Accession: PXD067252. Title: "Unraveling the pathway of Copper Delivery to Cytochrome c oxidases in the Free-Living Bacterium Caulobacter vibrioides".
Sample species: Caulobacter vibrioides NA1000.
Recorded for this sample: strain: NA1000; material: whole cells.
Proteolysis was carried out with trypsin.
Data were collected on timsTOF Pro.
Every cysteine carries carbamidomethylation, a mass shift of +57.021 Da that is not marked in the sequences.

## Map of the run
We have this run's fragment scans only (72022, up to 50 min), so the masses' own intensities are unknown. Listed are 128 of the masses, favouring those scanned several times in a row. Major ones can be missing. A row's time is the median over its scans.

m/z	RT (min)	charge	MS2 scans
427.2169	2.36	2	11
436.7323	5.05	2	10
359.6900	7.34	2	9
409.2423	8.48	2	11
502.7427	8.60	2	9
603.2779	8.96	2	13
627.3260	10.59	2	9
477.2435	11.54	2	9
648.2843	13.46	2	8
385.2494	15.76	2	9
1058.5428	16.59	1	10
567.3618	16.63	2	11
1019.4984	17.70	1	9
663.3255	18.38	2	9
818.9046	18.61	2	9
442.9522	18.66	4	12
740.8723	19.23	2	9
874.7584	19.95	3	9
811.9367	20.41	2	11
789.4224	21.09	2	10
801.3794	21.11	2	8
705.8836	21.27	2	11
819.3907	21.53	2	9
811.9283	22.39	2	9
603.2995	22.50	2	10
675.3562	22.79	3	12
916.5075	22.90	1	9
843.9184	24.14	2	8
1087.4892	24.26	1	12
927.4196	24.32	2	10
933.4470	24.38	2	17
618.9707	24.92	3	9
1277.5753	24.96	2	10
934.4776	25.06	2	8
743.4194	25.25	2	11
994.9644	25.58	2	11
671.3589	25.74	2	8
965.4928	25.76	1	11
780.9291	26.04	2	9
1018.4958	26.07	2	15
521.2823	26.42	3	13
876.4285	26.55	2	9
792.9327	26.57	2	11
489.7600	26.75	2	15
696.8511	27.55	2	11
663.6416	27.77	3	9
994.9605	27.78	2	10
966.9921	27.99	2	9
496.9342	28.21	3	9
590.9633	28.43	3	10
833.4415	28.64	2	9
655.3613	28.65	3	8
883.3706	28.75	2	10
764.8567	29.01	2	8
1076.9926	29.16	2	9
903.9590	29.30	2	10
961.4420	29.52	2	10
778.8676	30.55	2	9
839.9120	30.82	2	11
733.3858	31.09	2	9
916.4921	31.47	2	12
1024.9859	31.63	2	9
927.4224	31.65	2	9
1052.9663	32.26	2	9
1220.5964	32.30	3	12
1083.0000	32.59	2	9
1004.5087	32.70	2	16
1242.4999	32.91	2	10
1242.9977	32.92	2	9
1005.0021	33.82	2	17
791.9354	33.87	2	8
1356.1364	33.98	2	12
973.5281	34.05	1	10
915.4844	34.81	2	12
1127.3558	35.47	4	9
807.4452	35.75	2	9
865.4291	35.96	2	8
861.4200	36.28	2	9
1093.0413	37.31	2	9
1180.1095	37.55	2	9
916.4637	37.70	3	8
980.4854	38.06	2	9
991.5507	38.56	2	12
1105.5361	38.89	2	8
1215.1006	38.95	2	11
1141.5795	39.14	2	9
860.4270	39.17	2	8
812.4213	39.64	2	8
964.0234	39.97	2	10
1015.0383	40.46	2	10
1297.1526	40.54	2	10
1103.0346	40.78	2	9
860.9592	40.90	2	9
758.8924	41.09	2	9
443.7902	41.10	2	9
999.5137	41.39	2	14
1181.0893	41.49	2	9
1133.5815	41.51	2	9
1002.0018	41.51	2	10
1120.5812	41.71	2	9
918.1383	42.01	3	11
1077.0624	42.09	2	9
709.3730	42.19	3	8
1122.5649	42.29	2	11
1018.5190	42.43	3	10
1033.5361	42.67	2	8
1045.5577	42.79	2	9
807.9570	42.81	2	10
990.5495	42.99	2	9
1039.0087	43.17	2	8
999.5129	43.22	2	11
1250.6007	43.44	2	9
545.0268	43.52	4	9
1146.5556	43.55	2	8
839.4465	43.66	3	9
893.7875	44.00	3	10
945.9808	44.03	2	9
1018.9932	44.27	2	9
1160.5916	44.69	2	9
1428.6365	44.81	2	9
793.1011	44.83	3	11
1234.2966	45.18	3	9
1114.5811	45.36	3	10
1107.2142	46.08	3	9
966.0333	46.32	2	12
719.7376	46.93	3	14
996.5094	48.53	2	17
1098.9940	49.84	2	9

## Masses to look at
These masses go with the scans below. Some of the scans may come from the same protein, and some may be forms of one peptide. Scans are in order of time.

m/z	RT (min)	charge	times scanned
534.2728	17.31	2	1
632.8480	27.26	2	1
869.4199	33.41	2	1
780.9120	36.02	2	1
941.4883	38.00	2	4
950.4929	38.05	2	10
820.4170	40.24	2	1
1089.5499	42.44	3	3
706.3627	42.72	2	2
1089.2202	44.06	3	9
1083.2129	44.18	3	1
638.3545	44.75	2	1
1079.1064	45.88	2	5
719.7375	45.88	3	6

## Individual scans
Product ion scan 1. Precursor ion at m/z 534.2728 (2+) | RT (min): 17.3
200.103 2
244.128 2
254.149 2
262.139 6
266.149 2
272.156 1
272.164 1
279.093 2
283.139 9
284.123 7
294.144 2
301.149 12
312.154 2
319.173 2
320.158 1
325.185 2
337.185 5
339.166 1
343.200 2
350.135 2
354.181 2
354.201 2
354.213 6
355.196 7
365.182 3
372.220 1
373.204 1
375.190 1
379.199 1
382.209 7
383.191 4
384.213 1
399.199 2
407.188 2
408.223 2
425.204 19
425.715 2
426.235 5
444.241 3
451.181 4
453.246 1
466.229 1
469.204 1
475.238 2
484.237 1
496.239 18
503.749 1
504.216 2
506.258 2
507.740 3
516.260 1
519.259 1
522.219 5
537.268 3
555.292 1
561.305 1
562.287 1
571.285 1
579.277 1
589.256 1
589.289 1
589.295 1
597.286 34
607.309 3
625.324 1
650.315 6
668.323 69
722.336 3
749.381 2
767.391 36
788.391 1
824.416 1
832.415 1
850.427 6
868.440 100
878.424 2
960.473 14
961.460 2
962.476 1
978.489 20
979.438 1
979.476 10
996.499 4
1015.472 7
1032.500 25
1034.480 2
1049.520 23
Proposed peptides:
  AQTVATAYDK (confidence 99%)
Source protein: S-layer protein (rsaA, P35828)
Interpreted peaks:
| m/z | ion |
|---|---|
| 262.14 | y2 |
| 425.20 | y3 |
| 496.24 | y4 |
| 597.29 | y5 |
| 668.32 | y6 |
| 767.39 | y7 |
| 868.44 | y8 |
| 996.50 | y9 |
| 200.10 | b2 |
| 301.15 | b3 |
| 244.13 | y2-H2O |
| 407.19 | y3-H2O |
| 579.28 | y5-H2O |
| 650.32 | y6-H2O |
| 749.38 | y7-H2O |
| 375.19 | y7-H2O++ |
| 850.43 | y8-H2O |
| 425.72 | y8-H2O++ |
| 978.49 | y9-H2O |
| 979.48 | y9-NH3 |
| 283.14 | b3-H2O |
| 284.12 | b3-NH3 |
| 382.21 | b4-H2O |
| 383.19 | b4-NH3 |
| 453.25 | b5-H2O |
| 625.32 | b7-H2O |
| 788.39 | b8-H2O |
| 343.20 | int VATA |
| 350.14 | int AYD |
| 451.18 | int TAYD |

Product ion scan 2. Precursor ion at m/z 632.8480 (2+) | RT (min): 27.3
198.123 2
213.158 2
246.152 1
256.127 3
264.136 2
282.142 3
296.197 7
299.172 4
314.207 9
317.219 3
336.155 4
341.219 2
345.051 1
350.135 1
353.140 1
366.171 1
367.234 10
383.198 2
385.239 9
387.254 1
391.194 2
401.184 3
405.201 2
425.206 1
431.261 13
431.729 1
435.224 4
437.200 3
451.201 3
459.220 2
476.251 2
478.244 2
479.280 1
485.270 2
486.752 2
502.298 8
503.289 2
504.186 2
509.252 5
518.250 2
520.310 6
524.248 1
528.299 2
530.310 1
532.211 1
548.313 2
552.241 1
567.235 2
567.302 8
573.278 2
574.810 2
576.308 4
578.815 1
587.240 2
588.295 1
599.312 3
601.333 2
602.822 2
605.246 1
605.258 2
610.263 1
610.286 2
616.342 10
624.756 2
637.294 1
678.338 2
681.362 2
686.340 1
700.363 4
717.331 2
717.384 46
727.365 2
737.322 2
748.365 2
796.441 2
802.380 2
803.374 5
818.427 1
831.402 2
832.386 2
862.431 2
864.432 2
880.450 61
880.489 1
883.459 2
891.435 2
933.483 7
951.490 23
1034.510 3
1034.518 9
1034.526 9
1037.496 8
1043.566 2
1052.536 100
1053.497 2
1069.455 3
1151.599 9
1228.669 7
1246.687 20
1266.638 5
Proposed peptides:
  LVTAYTNANLGK (confidence 99%)
Source protein: S-layer protein (rsaA, P35828)
Interpreted peaks:
| m/z | ion |
|---|---|
| 317.22 | y3 |
| 431.26 | y4 |
| 502.30 | y5 |
| 616.34 | y6 |
| 717.38 | y7 |
| 880.45 | y8 |
| 951.49 | y9 |
| 476.25 | y9++ |
| 1052.54 | y10 |
| 1151.60 | y11 |
| 576.31 | y11++ |
| 213.16 | b2 |
| 314.21 | b3 |
| 385.24 | b4 |
| 548.31 | b5 |
| 485.27 | y5-NH3 |
| 599.31 | y6-NH3 |
| 700.36 | y7-NH3 |
| 862.43 | y8-H2O |
| 431.73 | y8-H2O++ |
| 933.48 | y9-H2O |
| 1034.53 | y10-H2O |
| 518.25 | y10-NH3++ |
| 567.30 | y11-H2O++ |
| 296.20 | b3-H2O |
| 367.23 | b4-H2O |
| 1043.57 | b10-H2O |
| 520.31 | a5 |
| 299.17 | int ANL |
| 336.16 | int TAY |
| 435.22 | int VTAY |
| 437.20 | int TAYT |

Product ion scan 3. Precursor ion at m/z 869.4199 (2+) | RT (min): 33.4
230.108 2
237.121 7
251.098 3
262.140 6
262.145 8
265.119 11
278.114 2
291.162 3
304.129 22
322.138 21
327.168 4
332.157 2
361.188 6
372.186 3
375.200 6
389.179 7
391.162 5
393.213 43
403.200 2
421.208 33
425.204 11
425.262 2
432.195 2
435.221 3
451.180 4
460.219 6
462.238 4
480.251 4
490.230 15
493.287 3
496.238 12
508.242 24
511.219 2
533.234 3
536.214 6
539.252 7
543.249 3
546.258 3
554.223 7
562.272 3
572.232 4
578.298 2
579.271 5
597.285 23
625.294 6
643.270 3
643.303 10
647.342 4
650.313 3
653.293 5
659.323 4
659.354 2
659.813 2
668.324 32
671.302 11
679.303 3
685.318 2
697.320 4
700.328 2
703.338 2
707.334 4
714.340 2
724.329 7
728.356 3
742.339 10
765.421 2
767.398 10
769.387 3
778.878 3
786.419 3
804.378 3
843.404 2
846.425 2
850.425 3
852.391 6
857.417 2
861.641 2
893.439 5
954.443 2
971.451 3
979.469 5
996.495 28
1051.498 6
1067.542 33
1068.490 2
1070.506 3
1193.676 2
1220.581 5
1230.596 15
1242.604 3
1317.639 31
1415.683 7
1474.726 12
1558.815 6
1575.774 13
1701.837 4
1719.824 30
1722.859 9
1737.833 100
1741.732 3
Compared with scan 1, this peptide measures about 670.29 Da heavier. Recurring here: scan 1's y2, y3, y4, y5, y6, y7 and y9. Moved by the same mass: that scan's b3 to 971.45 (b9 here).
Proposed peptides:
  YTGVSYAQTVATAYDK (confidence 99%)
Source protein: S-layer protein (rsaA, P35828)
Interpreted peaks:
| m/z | ion |
|---|---|
| 262.14 | y2 |
| 425.20 | y3 |
| 496.24 | y4 |
| 597.29 | y5 |
| 668.32 | y6 |
| 767.40 | y7 |
| 996.50 | y9 |
| 1067.54 | y10 |
| 1230.60 | y11 |
| 1317.64 | y12 |
| 659.32 | y12++ |
| 265.12 | b2 |
| 322.14 | b3 |
| 421.21 | b4 |
| 508.24 | b5 |
| 671.30 | b6 |
| 742.34 | b7 |
| 971.45 | b9 |
| 1070.51 | b10 |
| 1242.60 | b12 |
| 579.27 | y5-H2O |
| 650.31 | y6-H2O |
| 850.43 | y8-H2O |
| 979.47 | y9-NH3 |
| 700.33 | y13-NH3++ |
| 728.36 | y14-H2O++ |
| 778.88 | y15-H2O++ |
| 304.13 | b3-H2O |
| 403.20 | b4-H2O |
| 490.23 | b5-H2O |
| 653.29 | b6-H2O |
| 724.33 | b7-H2O |
| 852.39 | b8-H2O |
| 237.12 | a2 |
| 393.21 | a4 |
| 1737.83 | p |
| 451.18 | int TAYD |

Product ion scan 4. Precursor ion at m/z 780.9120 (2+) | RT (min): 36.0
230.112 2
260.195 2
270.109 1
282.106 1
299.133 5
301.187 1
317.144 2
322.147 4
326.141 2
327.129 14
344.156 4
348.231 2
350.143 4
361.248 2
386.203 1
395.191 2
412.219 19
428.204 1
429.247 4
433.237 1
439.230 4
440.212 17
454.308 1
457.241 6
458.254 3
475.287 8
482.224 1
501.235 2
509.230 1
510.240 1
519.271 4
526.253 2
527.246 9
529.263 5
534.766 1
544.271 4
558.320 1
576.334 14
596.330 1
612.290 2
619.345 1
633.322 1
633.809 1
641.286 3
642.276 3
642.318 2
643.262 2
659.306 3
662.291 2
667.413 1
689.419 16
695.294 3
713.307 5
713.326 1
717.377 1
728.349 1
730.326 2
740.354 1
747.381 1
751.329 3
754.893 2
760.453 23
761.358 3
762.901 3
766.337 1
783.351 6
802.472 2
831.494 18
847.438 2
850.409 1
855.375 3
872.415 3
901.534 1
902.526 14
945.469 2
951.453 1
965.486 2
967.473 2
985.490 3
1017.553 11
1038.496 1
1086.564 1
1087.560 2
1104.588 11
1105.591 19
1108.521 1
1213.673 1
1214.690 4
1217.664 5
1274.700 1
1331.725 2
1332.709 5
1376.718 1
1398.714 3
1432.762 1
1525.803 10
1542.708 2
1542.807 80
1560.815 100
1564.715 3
Proposed peptides:
  QTGGLSDAAALTNTLK (confidence 99%)
Source protein: S-layer protein (rsaA, P35828)
Interpreted peaks:
| m/z | ion |
|---|---|
| 260.20 | y2 |
| 361.25 | y3 |
| 475.29 | y4 |
| 576.33 | y5 |
| 689.42 | y6 |
| 760.45 | y7 |
| 831.49 | y8 |
| 902.53 | y9 |
| 1017.55 | y10 |
| 1104.59 | y11 |
| 1217.66 | y12 |
| 1274.70 | y13 |
| 1331.73 | y14 |
| 1432.76 | y15 |
| 230.11 | b2 |
| 344.16 | b4 |
| 457.24 | b5 |
| 544.27 | b6 |
| 659.31 | b7 |
| 730.33 | b8 |
| 872.42 | b10 |
| 985.49 | b11 |
| 1086.56 | b12 |
| 458.25 | y4-NH3 |
| 558.32 | y5-H2O |
| 1087.56 | y11-NH3 |
| 270.11 | b3-NH3 |
| 326.14 | b4-H2O |
| 327.13 | b4-NH3 |
| 439.23 | b5-H2O |
| 440.21 | b5-NH3 |
| 526.25 | b6-H2O |
| 527.25 | b6-NH3 |
| 641.29 | b7-H2O |
| 642.28 | b7-NH3 |
| 713.31 | b8-NH3 |
| 783.35 | b9-H2O |
| 855.38 | b10-NH3 |
| 967.47 | b11-H2O |
| 429.25 | a5 |
| 1560.82 | p |
| 299.13 | int TNT-H2O |
| 317.14 | int TNT |

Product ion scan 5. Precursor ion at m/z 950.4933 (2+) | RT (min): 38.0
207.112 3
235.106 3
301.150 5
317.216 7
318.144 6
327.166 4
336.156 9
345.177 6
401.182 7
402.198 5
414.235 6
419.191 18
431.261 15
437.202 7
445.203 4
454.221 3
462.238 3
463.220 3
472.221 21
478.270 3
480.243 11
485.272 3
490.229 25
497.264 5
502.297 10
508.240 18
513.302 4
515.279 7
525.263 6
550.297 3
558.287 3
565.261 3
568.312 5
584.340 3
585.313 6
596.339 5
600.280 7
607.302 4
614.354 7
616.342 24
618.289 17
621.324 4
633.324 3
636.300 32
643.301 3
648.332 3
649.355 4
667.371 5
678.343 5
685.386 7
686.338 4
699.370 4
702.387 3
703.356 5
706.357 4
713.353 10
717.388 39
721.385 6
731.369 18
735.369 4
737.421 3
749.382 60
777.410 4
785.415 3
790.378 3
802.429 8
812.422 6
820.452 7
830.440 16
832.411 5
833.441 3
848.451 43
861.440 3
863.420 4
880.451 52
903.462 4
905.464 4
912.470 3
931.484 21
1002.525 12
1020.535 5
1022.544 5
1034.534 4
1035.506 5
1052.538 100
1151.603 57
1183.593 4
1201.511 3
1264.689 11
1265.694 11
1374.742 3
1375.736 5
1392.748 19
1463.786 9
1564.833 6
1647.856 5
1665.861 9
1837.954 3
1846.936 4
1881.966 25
Against scan 2, the neutral mass is about 635.29 Da heavier. Recurring here: scan 2's y3, y4, y5, y6, y7, y8, y10 and y11. Shifted by that mass: scan 2's b2 to 848.45 (b8 here), b4 to 1020.54 (b10 here), b5 to 1183.59 (b11 here).
Proposed peptides:
  AYTTAQLVTAYTNANLGK (confidence 99%)
Source protein: S-layer protein (rsaA, P35828)
Interpreted peaks:
| m/z | ion |
|---|---|
| 317.22 | y3 |
| 431.26 | y4 |
| 502.30 | y5 |
| 616.34 | y6 |
| 717.39 | y7 |
| 880.45 | y8 |
| 1052.54 | y10 |
| 1151.60 | y11 |
| 1264.69 | y12 |
| 1392.75 | y13 |
| 1463.79 | y14 |
| 1564.83 | y15 |
| 833.44 | y16++ |
| 235.11 | b2 |
| 336.16 | b3 |
| 437.20 | b4 |
| 508.24 | b5 |
| 636.30 | b6 |
| 749.38 | b7 |
| 848.45 | b8 |
| 1020.54 | b10 |
| 1183.59 | b11 |
| 414.24 | y4-NH3 |
| 485.27 | y5-NH3 |
| 863.42 | y8-NH3 |
| 1034.53 | y10-H2O |
| 1035.51 | y10-NH3 |
| 1374.74 | y13-H2O |
| 1647.86 | y16-H2O |
| 318.14 | b3-H2O |
| 419.19 | b4-H2O |
| 490.23 | b5-H2O |
| 618.29 | b6-H2O |
| 731.37 | b7-H2O |
| 830.44 | b8-H2O |
| 931.48 | b9-H2O |
| 1002.53 | b10-H2O |
| 207.11 | a2 |
| 480.24 | a5 |
| 721.39 | a7 |
| 820.45 | a8 |
| 301.15 | int TAQ |
| 402.20 | int TTAQ |
| 1265.69 | y12 isotope |

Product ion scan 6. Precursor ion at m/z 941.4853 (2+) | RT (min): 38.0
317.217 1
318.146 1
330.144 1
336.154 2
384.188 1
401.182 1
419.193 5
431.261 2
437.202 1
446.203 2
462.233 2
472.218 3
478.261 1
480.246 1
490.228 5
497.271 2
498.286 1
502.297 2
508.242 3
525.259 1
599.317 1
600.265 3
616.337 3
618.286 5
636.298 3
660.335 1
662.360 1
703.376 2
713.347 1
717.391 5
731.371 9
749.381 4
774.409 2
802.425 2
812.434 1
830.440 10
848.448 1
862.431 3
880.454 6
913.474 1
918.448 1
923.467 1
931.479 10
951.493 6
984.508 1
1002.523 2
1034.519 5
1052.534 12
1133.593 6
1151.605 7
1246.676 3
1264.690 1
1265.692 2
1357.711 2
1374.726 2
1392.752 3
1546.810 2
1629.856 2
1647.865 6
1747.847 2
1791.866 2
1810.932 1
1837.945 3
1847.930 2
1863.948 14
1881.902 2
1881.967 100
Compared with scan 5, this peptide measures about 18.02 Da lighter. The peaks in common include that scan's y5, y6, y7, y8, y10, y11, y12 and y13. Moved by the same mass: scan 5's b4 to 419.19, b5 to 490.23, b6 to 618.29, b7 to 731.37, b8 to 830.44.
Proposed peptides:
  AYTT[-18.0106]AQLVTAYTNANLGK (confidence 80%)
Source protein: S-layer protein (rsaA, P35828), if the peptide is right
Interpreted peaks:
| m/z | ion |
|---|---|
| 317.22 | y3 |
| 431.26 | y4 |
| 502.30 | y5 |
| 616.34 | y6 |
| 717.39 | y7 |
| 880.45 | y8 |
| 951.49 | y9 |
| 1052.53 | y10 |
| 1151.61 | y11 |
| 1264.69 | y12 |
| 1392.75 | y13 |
| 1546.81 | y15 |
| 1647.87 | y16 |
| 1810.93 | y17 |
| 336.15 | b3 |
| 419.19 | b4 |
| 490.23 | b5 |
| 618.29 | b6 |
| 731.37 | b7 |
| 830.44 | b8 |
| 931.48 | b9 |
| 1002.52 | b10 |
| 599.32 | y6-NH3 |
| 862.43 | y8-H2O |
| 1034.52 | y10-H2O |
| 1133.59 | y11-H2O |
| 1246.68 | y12-H2O |
| 1374.73 | y13-H2O |
| 1629.86 | y16-H2O |
| 318.15 | b3-H2O |
| 401.18 | b4-H2O |
| 472.22 | b5-H2O |
| 812.43 | b8-H2O |
| 913.47 | b9-H2O |
| 984.51 | b10-H2O |
| 462.23 | a5 |
| 703.38 | a7 |
| 1881.97 | p |
| 384.19 | int TT[-18.0106]AQ |
| 437.20 | int TAYT |
| 1265.69 | y12 isotope |

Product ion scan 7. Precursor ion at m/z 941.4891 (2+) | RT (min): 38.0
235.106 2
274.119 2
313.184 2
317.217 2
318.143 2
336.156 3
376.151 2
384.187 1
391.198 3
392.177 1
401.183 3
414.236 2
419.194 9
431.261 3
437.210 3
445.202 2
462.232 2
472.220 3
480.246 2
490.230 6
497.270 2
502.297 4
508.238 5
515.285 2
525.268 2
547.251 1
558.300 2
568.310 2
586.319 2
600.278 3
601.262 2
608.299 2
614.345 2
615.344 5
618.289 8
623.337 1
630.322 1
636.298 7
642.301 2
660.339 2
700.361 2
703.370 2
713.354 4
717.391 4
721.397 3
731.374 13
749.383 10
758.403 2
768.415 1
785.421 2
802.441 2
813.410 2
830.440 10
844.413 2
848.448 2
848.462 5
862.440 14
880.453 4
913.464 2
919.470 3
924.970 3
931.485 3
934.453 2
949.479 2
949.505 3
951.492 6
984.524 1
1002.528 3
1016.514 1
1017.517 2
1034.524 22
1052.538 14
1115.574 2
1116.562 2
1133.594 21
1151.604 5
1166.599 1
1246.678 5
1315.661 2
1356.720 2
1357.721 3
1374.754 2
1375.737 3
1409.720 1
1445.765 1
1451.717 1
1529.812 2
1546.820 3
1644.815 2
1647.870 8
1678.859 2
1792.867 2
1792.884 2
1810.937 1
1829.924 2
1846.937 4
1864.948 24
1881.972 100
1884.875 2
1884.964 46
Compared with scan 5, the neutral mass is about 18.01 Da lighter. Shared peaks include scan 5's b6, b7, b8, y3, y4, y5, y7 and y8. Shifted by that mass: that scan's b10 to 1002.53, y10 to 1034.52, y11 to 1133.59, y12 to 1246.68, y13 to 1374.75.
Proposed peptides:
  AYTTAQLVT[-18.0106]AYTNANLGK (confidence 90%)
Source protein: S-layer protein (rsaA, P35828)
Interpreted peaks:
| m/z | ion |
|---|---|
| 317.22 | y3 |
| 431.26 | y4 |
| 502.30 | y5 |
| 717.39 | y7 |
| 880.45 | y8 |
| 951.49 | y9 |
| 1034.52 | y10 |
| 1133.59 | y11 |
| 1246.68 | y12 |
| 1374.75 | y13 |
| 1445.77 | y14 |
| 1546.82 | y15 |
| 1647.87 | y16 |
| 1810.94 | y17 |
| 235.11 | b2 |
| 336.16 | b3 |
| 437.21 | b4 |
| 508.24 | b5 |
| 636.30 | b6 |
| 749.38 | b7 |
| 848.45 | b8 |
| 931.49 | b9 |
| 1002.53 | b10 |
| 1451.72 | b14 |
| 1678.86 | b16 |
| 414.24 | y4-NH3 |
| 700.36 | y7-NH3 |
| 862.44 | y8-H2O |
| 934.45 | y9-NH3 |
| 1016.51 | y10-H2O |
| 1115.57 | y11-H2O |
| 1116.56 | y11-NH3 |
| 558.30 | y11-H2O++ |
| 1356.72 | y13-H2O |
| 1357.72 | y13-NH3 |
| 1529.81 | y15-NH3 |
| 318.14 | b3-H2O |
| 419.19 | b4-H2O |
| 490.23 | b5-H2O |
| 618.29 | b6-H2O |
| 731.37 | b7-H2O |
| 830.44 | b8-H2O |
| 913.46 | b9-H2O |
| 984.52 | b10-H2O |
| 480.25 | a5 |
| 1881.97 | p |

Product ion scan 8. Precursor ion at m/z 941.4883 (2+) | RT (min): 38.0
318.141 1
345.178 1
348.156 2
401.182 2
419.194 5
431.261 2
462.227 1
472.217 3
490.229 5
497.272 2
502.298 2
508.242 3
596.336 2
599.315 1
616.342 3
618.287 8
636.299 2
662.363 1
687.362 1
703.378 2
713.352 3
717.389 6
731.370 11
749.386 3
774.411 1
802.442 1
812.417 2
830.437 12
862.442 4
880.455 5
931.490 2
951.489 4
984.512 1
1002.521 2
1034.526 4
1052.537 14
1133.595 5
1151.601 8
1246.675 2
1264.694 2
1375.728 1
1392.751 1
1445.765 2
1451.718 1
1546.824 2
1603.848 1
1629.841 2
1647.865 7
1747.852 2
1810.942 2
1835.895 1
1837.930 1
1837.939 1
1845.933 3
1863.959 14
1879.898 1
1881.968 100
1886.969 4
Same precursor as scan 7 and at about the same time. A modification may sit on another residue here, which would move the fragments between the two sites. Shared peaks include scan 7's y4, y5, y7, y8, y9, y15, y16 and y17.
Proposed peptides:
  AYTT[-18.0106]AQLVTAYTNANLGK (confidence 65%)
  AYT[-18.0106]TAQLVTAYTNANLGK (confidence 25%)
Source protein: S-layer protein (rsaA, P35828)
Interpreted peaks (top candidate):
| m/z | ion |
|---|---|
| 431.26 | y4 |
| 502.30 | y5 |
| 616.34 | y6 |
| 717.39 | y7 |
| 880.46 | y8 |
| 951.49 | y9 |
| 1052.54 | y10 |
| 1151.60 | y11 |
| 1264.69 | y12 |
| 1392.75 | y13 |
| 1546.82 | y15 |
| 1647.87 | y16 |
| 1810.94 | y17 |
| 419.19 | b4 |
| 490.23 | b5 |
| 618.29 | b6 |
| 731.37 | b7 |
| 830.44 | b8 |
| 931.49 | b9 |
| 1002.52 | b10 |
| 1451.72 | b14 |
| 599.32 | y6-NH3 |
| 862.44 | y8-H2O |
| 1034.53 | y10-H2O |
| 1133.60 | y11-H2O |
| 1246.68 | y12-H2O |
| 1375.73 | y13-NH3 |
| 1445.77 | y14-H2O |
| 1629.84 | y16-H2O |
| 318.14 | b3-H2O |
| 401.18 | b4-H2O |
| 472.22 | b5-H2O |
| 713.35 | b7-H2O |
| 984.51 | b10-H2O |
| 703.38 | a7 |
| 802.44 | a8 |
| 1881.97 | p |
| 348.16 | int YTT[-18.0106] |

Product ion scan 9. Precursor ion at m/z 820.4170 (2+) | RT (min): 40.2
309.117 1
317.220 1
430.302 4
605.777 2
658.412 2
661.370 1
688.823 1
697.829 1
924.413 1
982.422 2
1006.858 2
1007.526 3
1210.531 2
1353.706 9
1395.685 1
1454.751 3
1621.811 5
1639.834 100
Proposed peptides:
  ANTPFTAAADIDLAVK with a sodium ion in place of a proton (+21.982 Da); the site is not settled (confidence 40%)
Source protein: S-layer protein (rsaA, P35828), if the peptide is right
Interpreted peaks:
| m/z | ion |
|---|---|
| 317.22 | y3 |
| 430.30 | y4 |
| 658.41 | y6 |
| 1353.71 | y13 |
| 1454.75 | y14 |
| 982.42 | b10 |
| 1210.53 | b12 |
| 1639.83 | p |

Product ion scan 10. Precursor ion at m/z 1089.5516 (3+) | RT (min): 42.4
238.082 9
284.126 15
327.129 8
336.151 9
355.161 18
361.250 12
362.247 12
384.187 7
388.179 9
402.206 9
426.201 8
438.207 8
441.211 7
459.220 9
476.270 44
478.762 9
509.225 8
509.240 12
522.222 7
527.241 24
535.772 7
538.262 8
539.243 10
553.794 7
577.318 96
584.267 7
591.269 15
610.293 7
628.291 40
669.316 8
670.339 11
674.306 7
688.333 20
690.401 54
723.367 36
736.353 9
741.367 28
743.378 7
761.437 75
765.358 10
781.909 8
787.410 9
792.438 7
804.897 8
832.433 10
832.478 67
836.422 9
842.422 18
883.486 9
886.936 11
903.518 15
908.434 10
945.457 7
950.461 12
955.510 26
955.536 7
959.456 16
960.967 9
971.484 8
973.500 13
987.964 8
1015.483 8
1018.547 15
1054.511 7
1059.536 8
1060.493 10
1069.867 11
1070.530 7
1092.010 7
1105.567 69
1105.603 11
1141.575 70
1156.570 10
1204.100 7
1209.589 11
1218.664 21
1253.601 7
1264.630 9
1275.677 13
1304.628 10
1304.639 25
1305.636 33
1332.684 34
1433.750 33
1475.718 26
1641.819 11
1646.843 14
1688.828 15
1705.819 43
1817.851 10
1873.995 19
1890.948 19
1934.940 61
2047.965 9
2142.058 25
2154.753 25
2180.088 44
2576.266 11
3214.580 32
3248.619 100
Proposed peptides:
  APDAATTLTLDAYATQTQTGGLSDAAALTN[+0.9840]TLK (confidence 98%)
Source protein: S-layer protein (rsaA, P35828)
Interpreted peaks:
| m/z | ion |
|---|---|
| 361.25 | y3 |
| 476.27 | y4 |
| 577.32 | y5 |
| 690.40 | y6 |
| 761.44 | y7 |
| 832.48 | y8 |
| 903.52 | y9 |
| 1018.55 | y10 |
| 1105.57 | y11 |
| 1218.66 | y12 |
| 1275.68 | y13 |
| 1332.68 | y14 |
| 1433.75 | y15 |
| 1156.57 | y23++ |
| 284.13 | b3 |
| 355.16 | b4 |
| 426.20 | b5 |
| 527.24 | b6 |
| 628.29 | b7 |
| 741.37 | b8 |
| 842.42 | b9 |
| 955.51 | b10 |
| 1070.53 | b11 |
| 1141.58 | b12 |
| 1304.64 | b13 |
| 1705.82 | b17 |
| 1934.94 | b19 |
| 973.50 | y20-NH3++ |
| 1054.51 | y21-H2O++ |
| 2180.09 | y22-NH3 |
| 1204.10 | y24-H2O++ |
| 509.24 | b6-H2O |
| 610.29 | b7-H2O |
| 723.37 | b8-H2O |
| 1688.83 | b17-NH3 |
| 459.22 | int TQTQ |
| 1305.64 | b13 isotope |

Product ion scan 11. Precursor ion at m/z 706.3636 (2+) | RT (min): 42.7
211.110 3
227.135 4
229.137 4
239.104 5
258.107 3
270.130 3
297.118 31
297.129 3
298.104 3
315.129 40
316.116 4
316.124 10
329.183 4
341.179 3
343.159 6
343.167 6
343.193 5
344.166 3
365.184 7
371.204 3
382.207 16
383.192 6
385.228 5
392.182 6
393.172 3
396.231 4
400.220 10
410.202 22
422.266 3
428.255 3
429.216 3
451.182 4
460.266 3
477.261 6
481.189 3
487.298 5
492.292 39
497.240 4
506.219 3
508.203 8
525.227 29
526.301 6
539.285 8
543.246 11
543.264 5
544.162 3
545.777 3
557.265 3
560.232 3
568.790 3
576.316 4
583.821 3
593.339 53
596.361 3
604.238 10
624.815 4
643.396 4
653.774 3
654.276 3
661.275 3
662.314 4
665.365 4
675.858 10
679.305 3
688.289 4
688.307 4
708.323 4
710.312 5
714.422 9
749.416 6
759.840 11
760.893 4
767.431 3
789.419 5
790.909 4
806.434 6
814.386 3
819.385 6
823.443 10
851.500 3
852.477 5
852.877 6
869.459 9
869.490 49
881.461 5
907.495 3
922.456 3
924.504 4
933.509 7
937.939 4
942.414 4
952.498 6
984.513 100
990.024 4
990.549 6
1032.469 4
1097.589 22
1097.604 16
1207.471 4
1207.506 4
Proposed peptides:
  Q[+0.9840]ANIDYLTAFVR (confidence 75%)
  QAN[+0.9840]IDYLTAFVR (confidence 10%)
Source protein: S-layer protein (rsaA, P35828)
Interpreted peaks (top candidate):
| m/z | ion |
|---|---|
| 492.29 | y4 |
| 593.34 | y5 |
| 869.49 | y7 |
| 984.51 | y8 |
| 1097.60 | y9 |
| 315.13 | b3 |
| 819.39 | b7 |
| 576.32 | y5-NH3 |
| 297.12 | b3-H2O |
| 298.10 | b3-NH3 |
| 410.20 | b4-H2O |
| 525.23 | b5-H2O |
| 688.29 | b6-H2O |
| 343.16 | int NID |
| 392.18 | int IDY |

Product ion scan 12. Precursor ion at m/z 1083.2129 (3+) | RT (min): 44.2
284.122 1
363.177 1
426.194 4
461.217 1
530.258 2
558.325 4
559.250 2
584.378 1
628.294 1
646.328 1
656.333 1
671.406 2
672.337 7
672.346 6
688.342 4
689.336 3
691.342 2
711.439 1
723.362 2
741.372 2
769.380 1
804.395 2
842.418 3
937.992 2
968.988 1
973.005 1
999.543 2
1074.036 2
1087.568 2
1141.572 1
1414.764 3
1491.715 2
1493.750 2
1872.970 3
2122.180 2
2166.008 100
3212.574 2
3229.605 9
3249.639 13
Proposed peptides:
  APDAATTLTLDAYATQTQTGGLSDAAALTNT[-18.0106]LK (confidence 20%)
  APDAATTLTLDAYATQTQTGGLSDAAALT[-18.0106]NTLK (confidence 20%)
Source protein: S-layer protein (rsaA, P35828), if the peptide is right
Interpreted peaks (top candidate):
| m/z | ion |
|---|---|
| 558.33 | y5 |
| 671.41 | y6 |
| 999.54 | y10 |
| 1414.76 | y15 |
| 1872.97 | y19 |
| 284.12 | b3 |
| 426.19 | b5 |
| 628.29 | b7 |
| 741.37 | b8 |
| 842.42 | b9 |
| 1141.57 | b12 |
| 723.36 | b8-H2O |

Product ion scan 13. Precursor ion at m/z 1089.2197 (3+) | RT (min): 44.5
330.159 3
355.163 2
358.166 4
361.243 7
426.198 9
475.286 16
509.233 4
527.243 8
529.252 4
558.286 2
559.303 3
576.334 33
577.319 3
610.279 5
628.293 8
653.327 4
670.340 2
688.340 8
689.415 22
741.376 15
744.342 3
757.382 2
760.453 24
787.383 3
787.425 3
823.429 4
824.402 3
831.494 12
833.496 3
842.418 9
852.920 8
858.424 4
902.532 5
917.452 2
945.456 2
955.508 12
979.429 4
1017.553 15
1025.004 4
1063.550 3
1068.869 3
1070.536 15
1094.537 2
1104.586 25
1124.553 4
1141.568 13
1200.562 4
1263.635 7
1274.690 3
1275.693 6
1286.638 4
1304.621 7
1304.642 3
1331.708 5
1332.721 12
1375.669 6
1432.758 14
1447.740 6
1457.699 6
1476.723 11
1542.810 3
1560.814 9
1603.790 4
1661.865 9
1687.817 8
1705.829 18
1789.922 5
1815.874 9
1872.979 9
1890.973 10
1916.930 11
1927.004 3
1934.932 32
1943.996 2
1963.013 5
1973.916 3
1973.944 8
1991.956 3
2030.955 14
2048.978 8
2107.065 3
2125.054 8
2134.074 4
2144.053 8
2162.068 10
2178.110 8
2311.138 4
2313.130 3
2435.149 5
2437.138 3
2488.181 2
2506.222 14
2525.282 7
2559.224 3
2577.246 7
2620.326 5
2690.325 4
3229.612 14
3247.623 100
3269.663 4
Relative to scan 10, the neutral mass is about 1.00 Da lighter. The peaks in common include scan 10's b9, b10, b11, b12, b13, b17, b19 and y3. Shifted by that mass: scan 10's y4 to 475.29, y5 to 576.33, y6 to 689.42, y7 to 760.45, y8 to 831.49.
Proposed peptides:
  APDAATTLTLDAYATQTQTGGLSDAAALTNTLK (confidence 99%)
Source protein: S-layer protein (rsaA, P35828)
Interpreted peaks:
| m/z | ion |
|---|---|
| 361.24 | y3 |
| 475.29 | y4 |
| 576.33 | y5 |
| 689.42 | y6 |
| 760.45 | y7 |
| 831.49 | y8 |
| 902.53 | y9 |
| 1017.55 | y10 |
| 1104.59 | y11 |
| 1274.69 | y13 |
| 1331.71 | y14 |
| 1432.76 | y15 |
| 1560.81 | y16 |
| 1661.87 | y17 |
| 1789.92 | y18 |
| 1890.97 | y19 |
| 2125.05 | y21 |
| 2311.14 | y23 |
| 2525.28 | y25 |
| 355.16 | b4 |
| 426.20 | b5 |
| 527.24 | b6 |
| 628.29 | b7 |
| 741.38 | b8 |
| 842.42 | b9 |
| 955.51 | b10 |
| 1070.54 | b11 |
| 1141.57 | b12 |
| 1304.64 | b13 |
| 1375.67 | b14 |
| 1476.72 | b15 |
| 1705.83 | b17 |
| 1934.93 | b19 |
| 1991.96 | b20 |
| 2048.98 | b21 |
| 2162.07 | b22 |
| 2435.15 | b25 |
| 2506.22 | b26 |
| 2577.25 | b27 |
| 2690.33 | b28 |
| 559.30 | y5-NH3 |
| 1542.81 | y16-H2O |
| 1872.98 | y19-H2O |
| 1944.00 | y20-H2O |
| 2107.07 | y21-H2O |
| 2178.11 | y22-H2O |
| 2620.33 | y26-H2O |
| 1447.74 | y29-NH3++ |
| 509.23 | b6-H2O |
| 610.28 | b7-H2O |
| 824.40 | b9-H2O |
| 1286.64 | b13-H2O |
| 1687.82 | b17-H2O |
| 1815.87 | b18-H2O |
| 1916.93 | b19-H2O |
| 1973.94 | b20-H2O |
| 2030.96 | b21-H2O |
| 2144.05 | b22-H2O |
| 2488.18 | b26-H2O |
| 2559.22 | b27-H2O |
| 2134.07 | a22 |

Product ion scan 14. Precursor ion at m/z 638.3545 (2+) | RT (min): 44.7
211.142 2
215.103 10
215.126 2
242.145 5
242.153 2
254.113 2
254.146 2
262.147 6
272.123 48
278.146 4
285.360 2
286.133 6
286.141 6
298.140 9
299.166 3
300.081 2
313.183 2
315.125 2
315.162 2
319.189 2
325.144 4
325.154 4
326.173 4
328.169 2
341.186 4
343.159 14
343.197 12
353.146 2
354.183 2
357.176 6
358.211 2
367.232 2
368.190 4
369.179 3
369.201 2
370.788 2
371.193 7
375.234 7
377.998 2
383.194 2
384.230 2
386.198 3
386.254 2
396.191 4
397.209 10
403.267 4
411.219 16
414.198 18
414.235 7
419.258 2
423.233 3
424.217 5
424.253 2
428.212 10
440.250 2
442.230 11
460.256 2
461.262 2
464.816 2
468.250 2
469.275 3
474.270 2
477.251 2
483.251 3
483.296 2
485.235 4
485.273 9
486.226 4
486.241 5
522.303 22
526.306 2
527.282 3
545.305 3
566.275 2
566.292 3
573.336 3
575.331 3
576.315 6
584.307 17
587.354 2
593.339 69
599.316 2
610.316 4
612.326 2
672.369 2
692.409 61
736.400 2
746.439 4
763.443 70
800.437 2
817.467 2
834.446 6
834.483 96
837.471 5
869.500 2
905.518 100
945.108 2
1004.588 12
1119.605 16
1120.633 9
Proposed peptides:
  GVDVAAAVAFLSR (confidence 99%)
Source protein: S-layer protein (rsaA, P35828)
Interpreted peaks:
| m/z | ion |
|---|---|
| 262.15 | y2 |
| 375.23 | y3 |
| 522.30 | y4 |
| 593.34 | y5 |
| 692.41 | y6 |
| 763.44 | y7 |
| 834.48 | y8 |
| 905.52 | y9 |
| 1004.59 | y10 |
| 1119.61 | y11 |
| 272.12 | b3 |
| 371.19 | b4 |
| 442.23 | b5 |
| 584.31 | b7 |
| 358.21 | y3-NH3 |
| 575.33 | y5-H2O |
| 576.32 | y5-NH3 |
| 254.11 | b3-H2O |
| 424.22 | b5-H2O |
| 566.29 | b7-H2O |
| 736.40 | b9-H2O |
| 343.20 | a4 |
| 414.24 | a5 |
| 215.10 | int VD |
| 286.14 | int DVA |
| 357.18 | int DVAA |

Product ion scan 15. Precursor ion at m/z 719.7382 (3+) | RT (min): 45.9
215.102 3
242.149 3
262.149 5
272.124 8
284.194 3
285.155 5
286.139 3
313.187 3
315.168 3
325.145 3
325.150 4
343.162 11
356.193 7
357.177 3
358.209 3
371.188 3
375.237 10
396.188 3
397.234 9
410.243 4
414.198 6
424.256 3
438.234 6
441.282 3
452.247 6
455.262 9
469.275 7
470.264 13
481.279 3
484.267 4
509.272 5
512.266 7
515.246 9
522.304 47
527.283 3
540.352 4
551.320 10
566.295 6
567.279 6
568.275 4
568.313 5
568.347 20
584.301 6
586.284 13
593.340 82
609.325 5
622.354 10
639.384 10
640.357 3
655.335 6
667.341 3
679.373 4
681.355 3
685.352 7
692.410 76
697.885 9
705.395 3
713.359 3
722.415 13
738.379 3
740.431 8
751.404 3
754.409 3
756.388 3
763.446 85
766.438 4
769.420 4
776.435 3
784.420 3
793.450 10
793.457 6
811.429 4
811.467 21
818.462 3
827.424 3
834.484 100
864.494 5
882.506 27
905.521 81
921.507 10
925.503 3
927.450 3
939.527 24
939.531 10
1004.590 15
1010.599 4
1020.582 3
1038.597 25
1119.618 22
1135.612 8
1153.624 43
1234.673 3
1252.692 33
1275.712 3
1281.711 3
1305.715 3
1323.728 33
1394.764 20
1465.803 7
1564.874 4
Compared with scan 14, this peptide measures about 881.50 Da heavier. The peaks in common include scan 14's y4, y5, y6, y7, y8, y9, y10 and y11. Shifted by that mass: scan 14's b3 to 1153.62 (b13 here), b4 to 1252.69 (b14 here), b5 to 1323.73 (b15 here), b7 to 1465.80 (b17 here).
Proposed peptides:
  IIGNAVATAAGVDVAAAVAFLSR (confidence 99%)
Source protein: S-layer protein (rsaA, P35828)
Interpreted peaks:
| m/z | ion |
|---|---|
| 262.15 | y2 |
| 375.24 | y3 |
| 522.30 | y4 |
| 593.34 | y5 |
| 692.41 | y6 |
| 763.45 | y7 |
| 834.48 | y8 |
| 905.52 | y9 |
| 1004.59 | y10 |
| 1119.62 | y11 |
| 1275.71 | y13 |
| 284.19 | b3 |
| 469.28 | b5 |
| 568.35 | b6 |
| 639.38 | b7 |
| 740.43 | b8 |
| 811.47 | b9 |
| 882.51 | b10 |
| 939.53 | b11 |
| 1038.60 | b12 |
| 1153.62 | b13 |
| 1252.69 | b14 |
| 1323.73 | b15 |
| 1394.76 | b16 |
| 1465.80 | b17 |
| 1564.87 | b18 |
| 358.21 | y3-NH3 |
| 751.40 | y16-NH3++ |
| 452.25 | b5-NH3 |
| 551.32 | b6-NH3 |
| 622.35 | b7-NH3 |
| 722.42 | b8-H2O |
| 793.46 | b9-H2O |
| 864.49 | b10-H2O |
| 1020.58 | b12-H2O |
| 1135.61 | b13-H2O |
| 1234.67 | b14-H2O |
| 1305.72 | b15-H2O |
| 441.28 | a5 |
| 540.35 | a6 |
| 1010.60 | a12 |
| 215.10 | int VD |
| 242.15 | int AVA |
| 272.12 | int GVD |
| 285.16 | int IGN |
| 286.14 | int DVA |
| 313.19 | int VAAA |
| 315.17 | int ATAA |
| 343.16 | int AGVD |
| 356.19 | int IGNA |
| 357.18 | int DVAA |

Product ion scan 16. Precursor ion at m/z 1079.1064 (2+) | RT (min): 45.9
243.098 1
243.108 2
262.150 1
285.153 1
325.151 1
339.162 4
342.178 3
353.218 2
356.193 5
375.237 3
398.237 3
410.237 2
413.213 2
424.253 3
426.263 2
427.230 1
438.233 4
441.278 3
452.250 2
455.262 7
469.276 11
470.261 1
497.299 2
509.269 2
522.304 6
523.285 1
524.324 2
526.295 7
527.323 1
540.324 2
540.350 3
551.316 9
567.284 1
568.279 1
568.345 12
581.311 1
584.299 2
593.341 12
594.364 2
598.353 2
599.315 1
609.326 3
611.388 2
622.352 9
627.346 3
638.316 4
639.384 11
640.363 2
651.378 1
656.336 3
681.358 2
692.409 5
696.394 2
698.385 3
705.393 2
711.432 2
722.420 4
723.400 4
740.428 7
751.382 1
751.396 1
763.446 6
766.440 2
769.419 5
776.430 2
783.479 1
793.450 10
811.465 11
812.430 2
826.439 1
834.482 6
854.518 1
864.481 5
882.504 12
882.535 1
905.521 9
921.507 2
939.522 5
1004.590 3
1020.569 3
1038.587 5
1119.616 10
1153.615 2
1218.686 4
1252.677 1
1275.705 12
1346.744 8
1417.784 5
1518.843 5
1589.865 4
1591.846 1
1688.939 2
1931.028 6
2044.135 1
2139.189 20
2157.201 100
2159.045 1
Same neutral mass as scan 15, in a different charge state and at about the same time. Recurring here: that scan's y5, y6, y7, y8, y9, y10, y11 and y13.
Proposed peptides:
  IIGNAVATAAGVDVAAAVAFLSR (confidence 99%)
Source protein: S-layer protein (rsaA, P35828)
Interpreted peaks:
| m/z | ion |
|---|---|
| 262.15 | y2 |
| 375.24 | y3 |
| 522.30 | y4 |
| 593.34 | y5 |
| 692.41 | y6 |
| 763.45 | y7 |
| 834.48 | y8 |
| 905.52 | y9 |
| 1004.59 | y10 |
| 1119.62 | y11 |
| 1218.69 | y12 |
| 1275.71 | y13 |
| 1346.74 | y14 |
| 1417.78 | y15 |
| 1518.84 | y16 |
| 1589.87 | y17 |
| 1688.94 | y18 |
| 1931.03 | y21 |
| 2044.14 | y22 |
| 398.24 | b4 |
| 469.28 | b5 |
| 568.35 | b6 |
| 639.38 | b7 |
| 740.43 | b8 |
| 811.47 | b9 |
| 882.50 | b10 |
| 939.52 | b11 |
| 1038.59 | b12 |
| 1153.62 | b13 |
| 1252.68 | b14 |
| 751.40 | y16-NH3++ |
| 452.25 | b5-NH3 |
| 551.32 | b6-NH3 |
| 622.35 | b7-NH3 |
| 722.42 | b8-H2O |
| 723.40 | b8-NH3 |
| 793.45 | b9-H2O |
| 921.51 | b11-H2O |
| 1020.57 | b12-H2O |
| 540.35 | a6 |
| 611.39 | a7 |
| 2157.20 | p |
| 243.11 | int GNA |
| 285.15 | int IGN |
| 342.18 | int GNAV |
| 356.19 | int IGNA |

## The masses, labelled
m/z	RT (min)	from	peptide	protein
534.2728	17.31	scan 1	AQTVATAYDK	rsaA
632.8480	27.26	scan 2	LVTAYTNANLGK	rsaA
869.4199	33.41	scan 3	YTGVSYAQTVATAYDK	rsaA
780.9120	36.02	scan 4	QTGGLSDAAALTNTLK	rsaA
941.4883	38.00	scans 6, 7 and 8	AYTTAQLVT[-18.0106]AYTNANLGK	rsaA
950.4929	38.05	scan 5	AYTTAQLVTAYTNANLGK	rsaA
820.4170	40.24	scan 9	ANTPFTAAADIDLAVK with a sodium ion in place of a proton (+21.982 Da) (unlocalised) (only a guess)	rsaA, if the peptide is right
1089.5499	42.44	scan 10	APDAATTLTLDAYATQTQTGGLSDAAALTN[+0.9840]TLK	rsaA
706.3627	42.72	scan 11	Q[+0.9840]ANIDYLTAFVR (site uncertain)	rsaA
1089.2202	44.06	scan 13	APDAATTLTLDAYATQTQTGGLSDAAALTNTLK	rsaA
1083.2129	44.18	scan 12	APDAATTLTLDAYATQTQTGGLSDAAALTNT[-18.0106]LK (only a guess)	rsaA, if the peptide is right
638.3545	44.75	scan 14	GVDVAAAVAFLSR	rsaA
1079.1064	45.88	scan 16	IIGNAVATAAGVDVAAAVAFLSR	rsaA
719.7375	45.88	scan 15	IIGNAVATAAGVDVAAAVAFLSR	rsaA

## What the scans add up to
- Scans 1, 2, 3, 4, 5, 7, 8, 10, 11, 13, 14, 15 and 16: 9 peptides of S-layer protein (rsaA, P35828). These scans cover residues 2-52 and 127-177 of its 1026 residues. Scans 6, 9 and 12 may belong here too.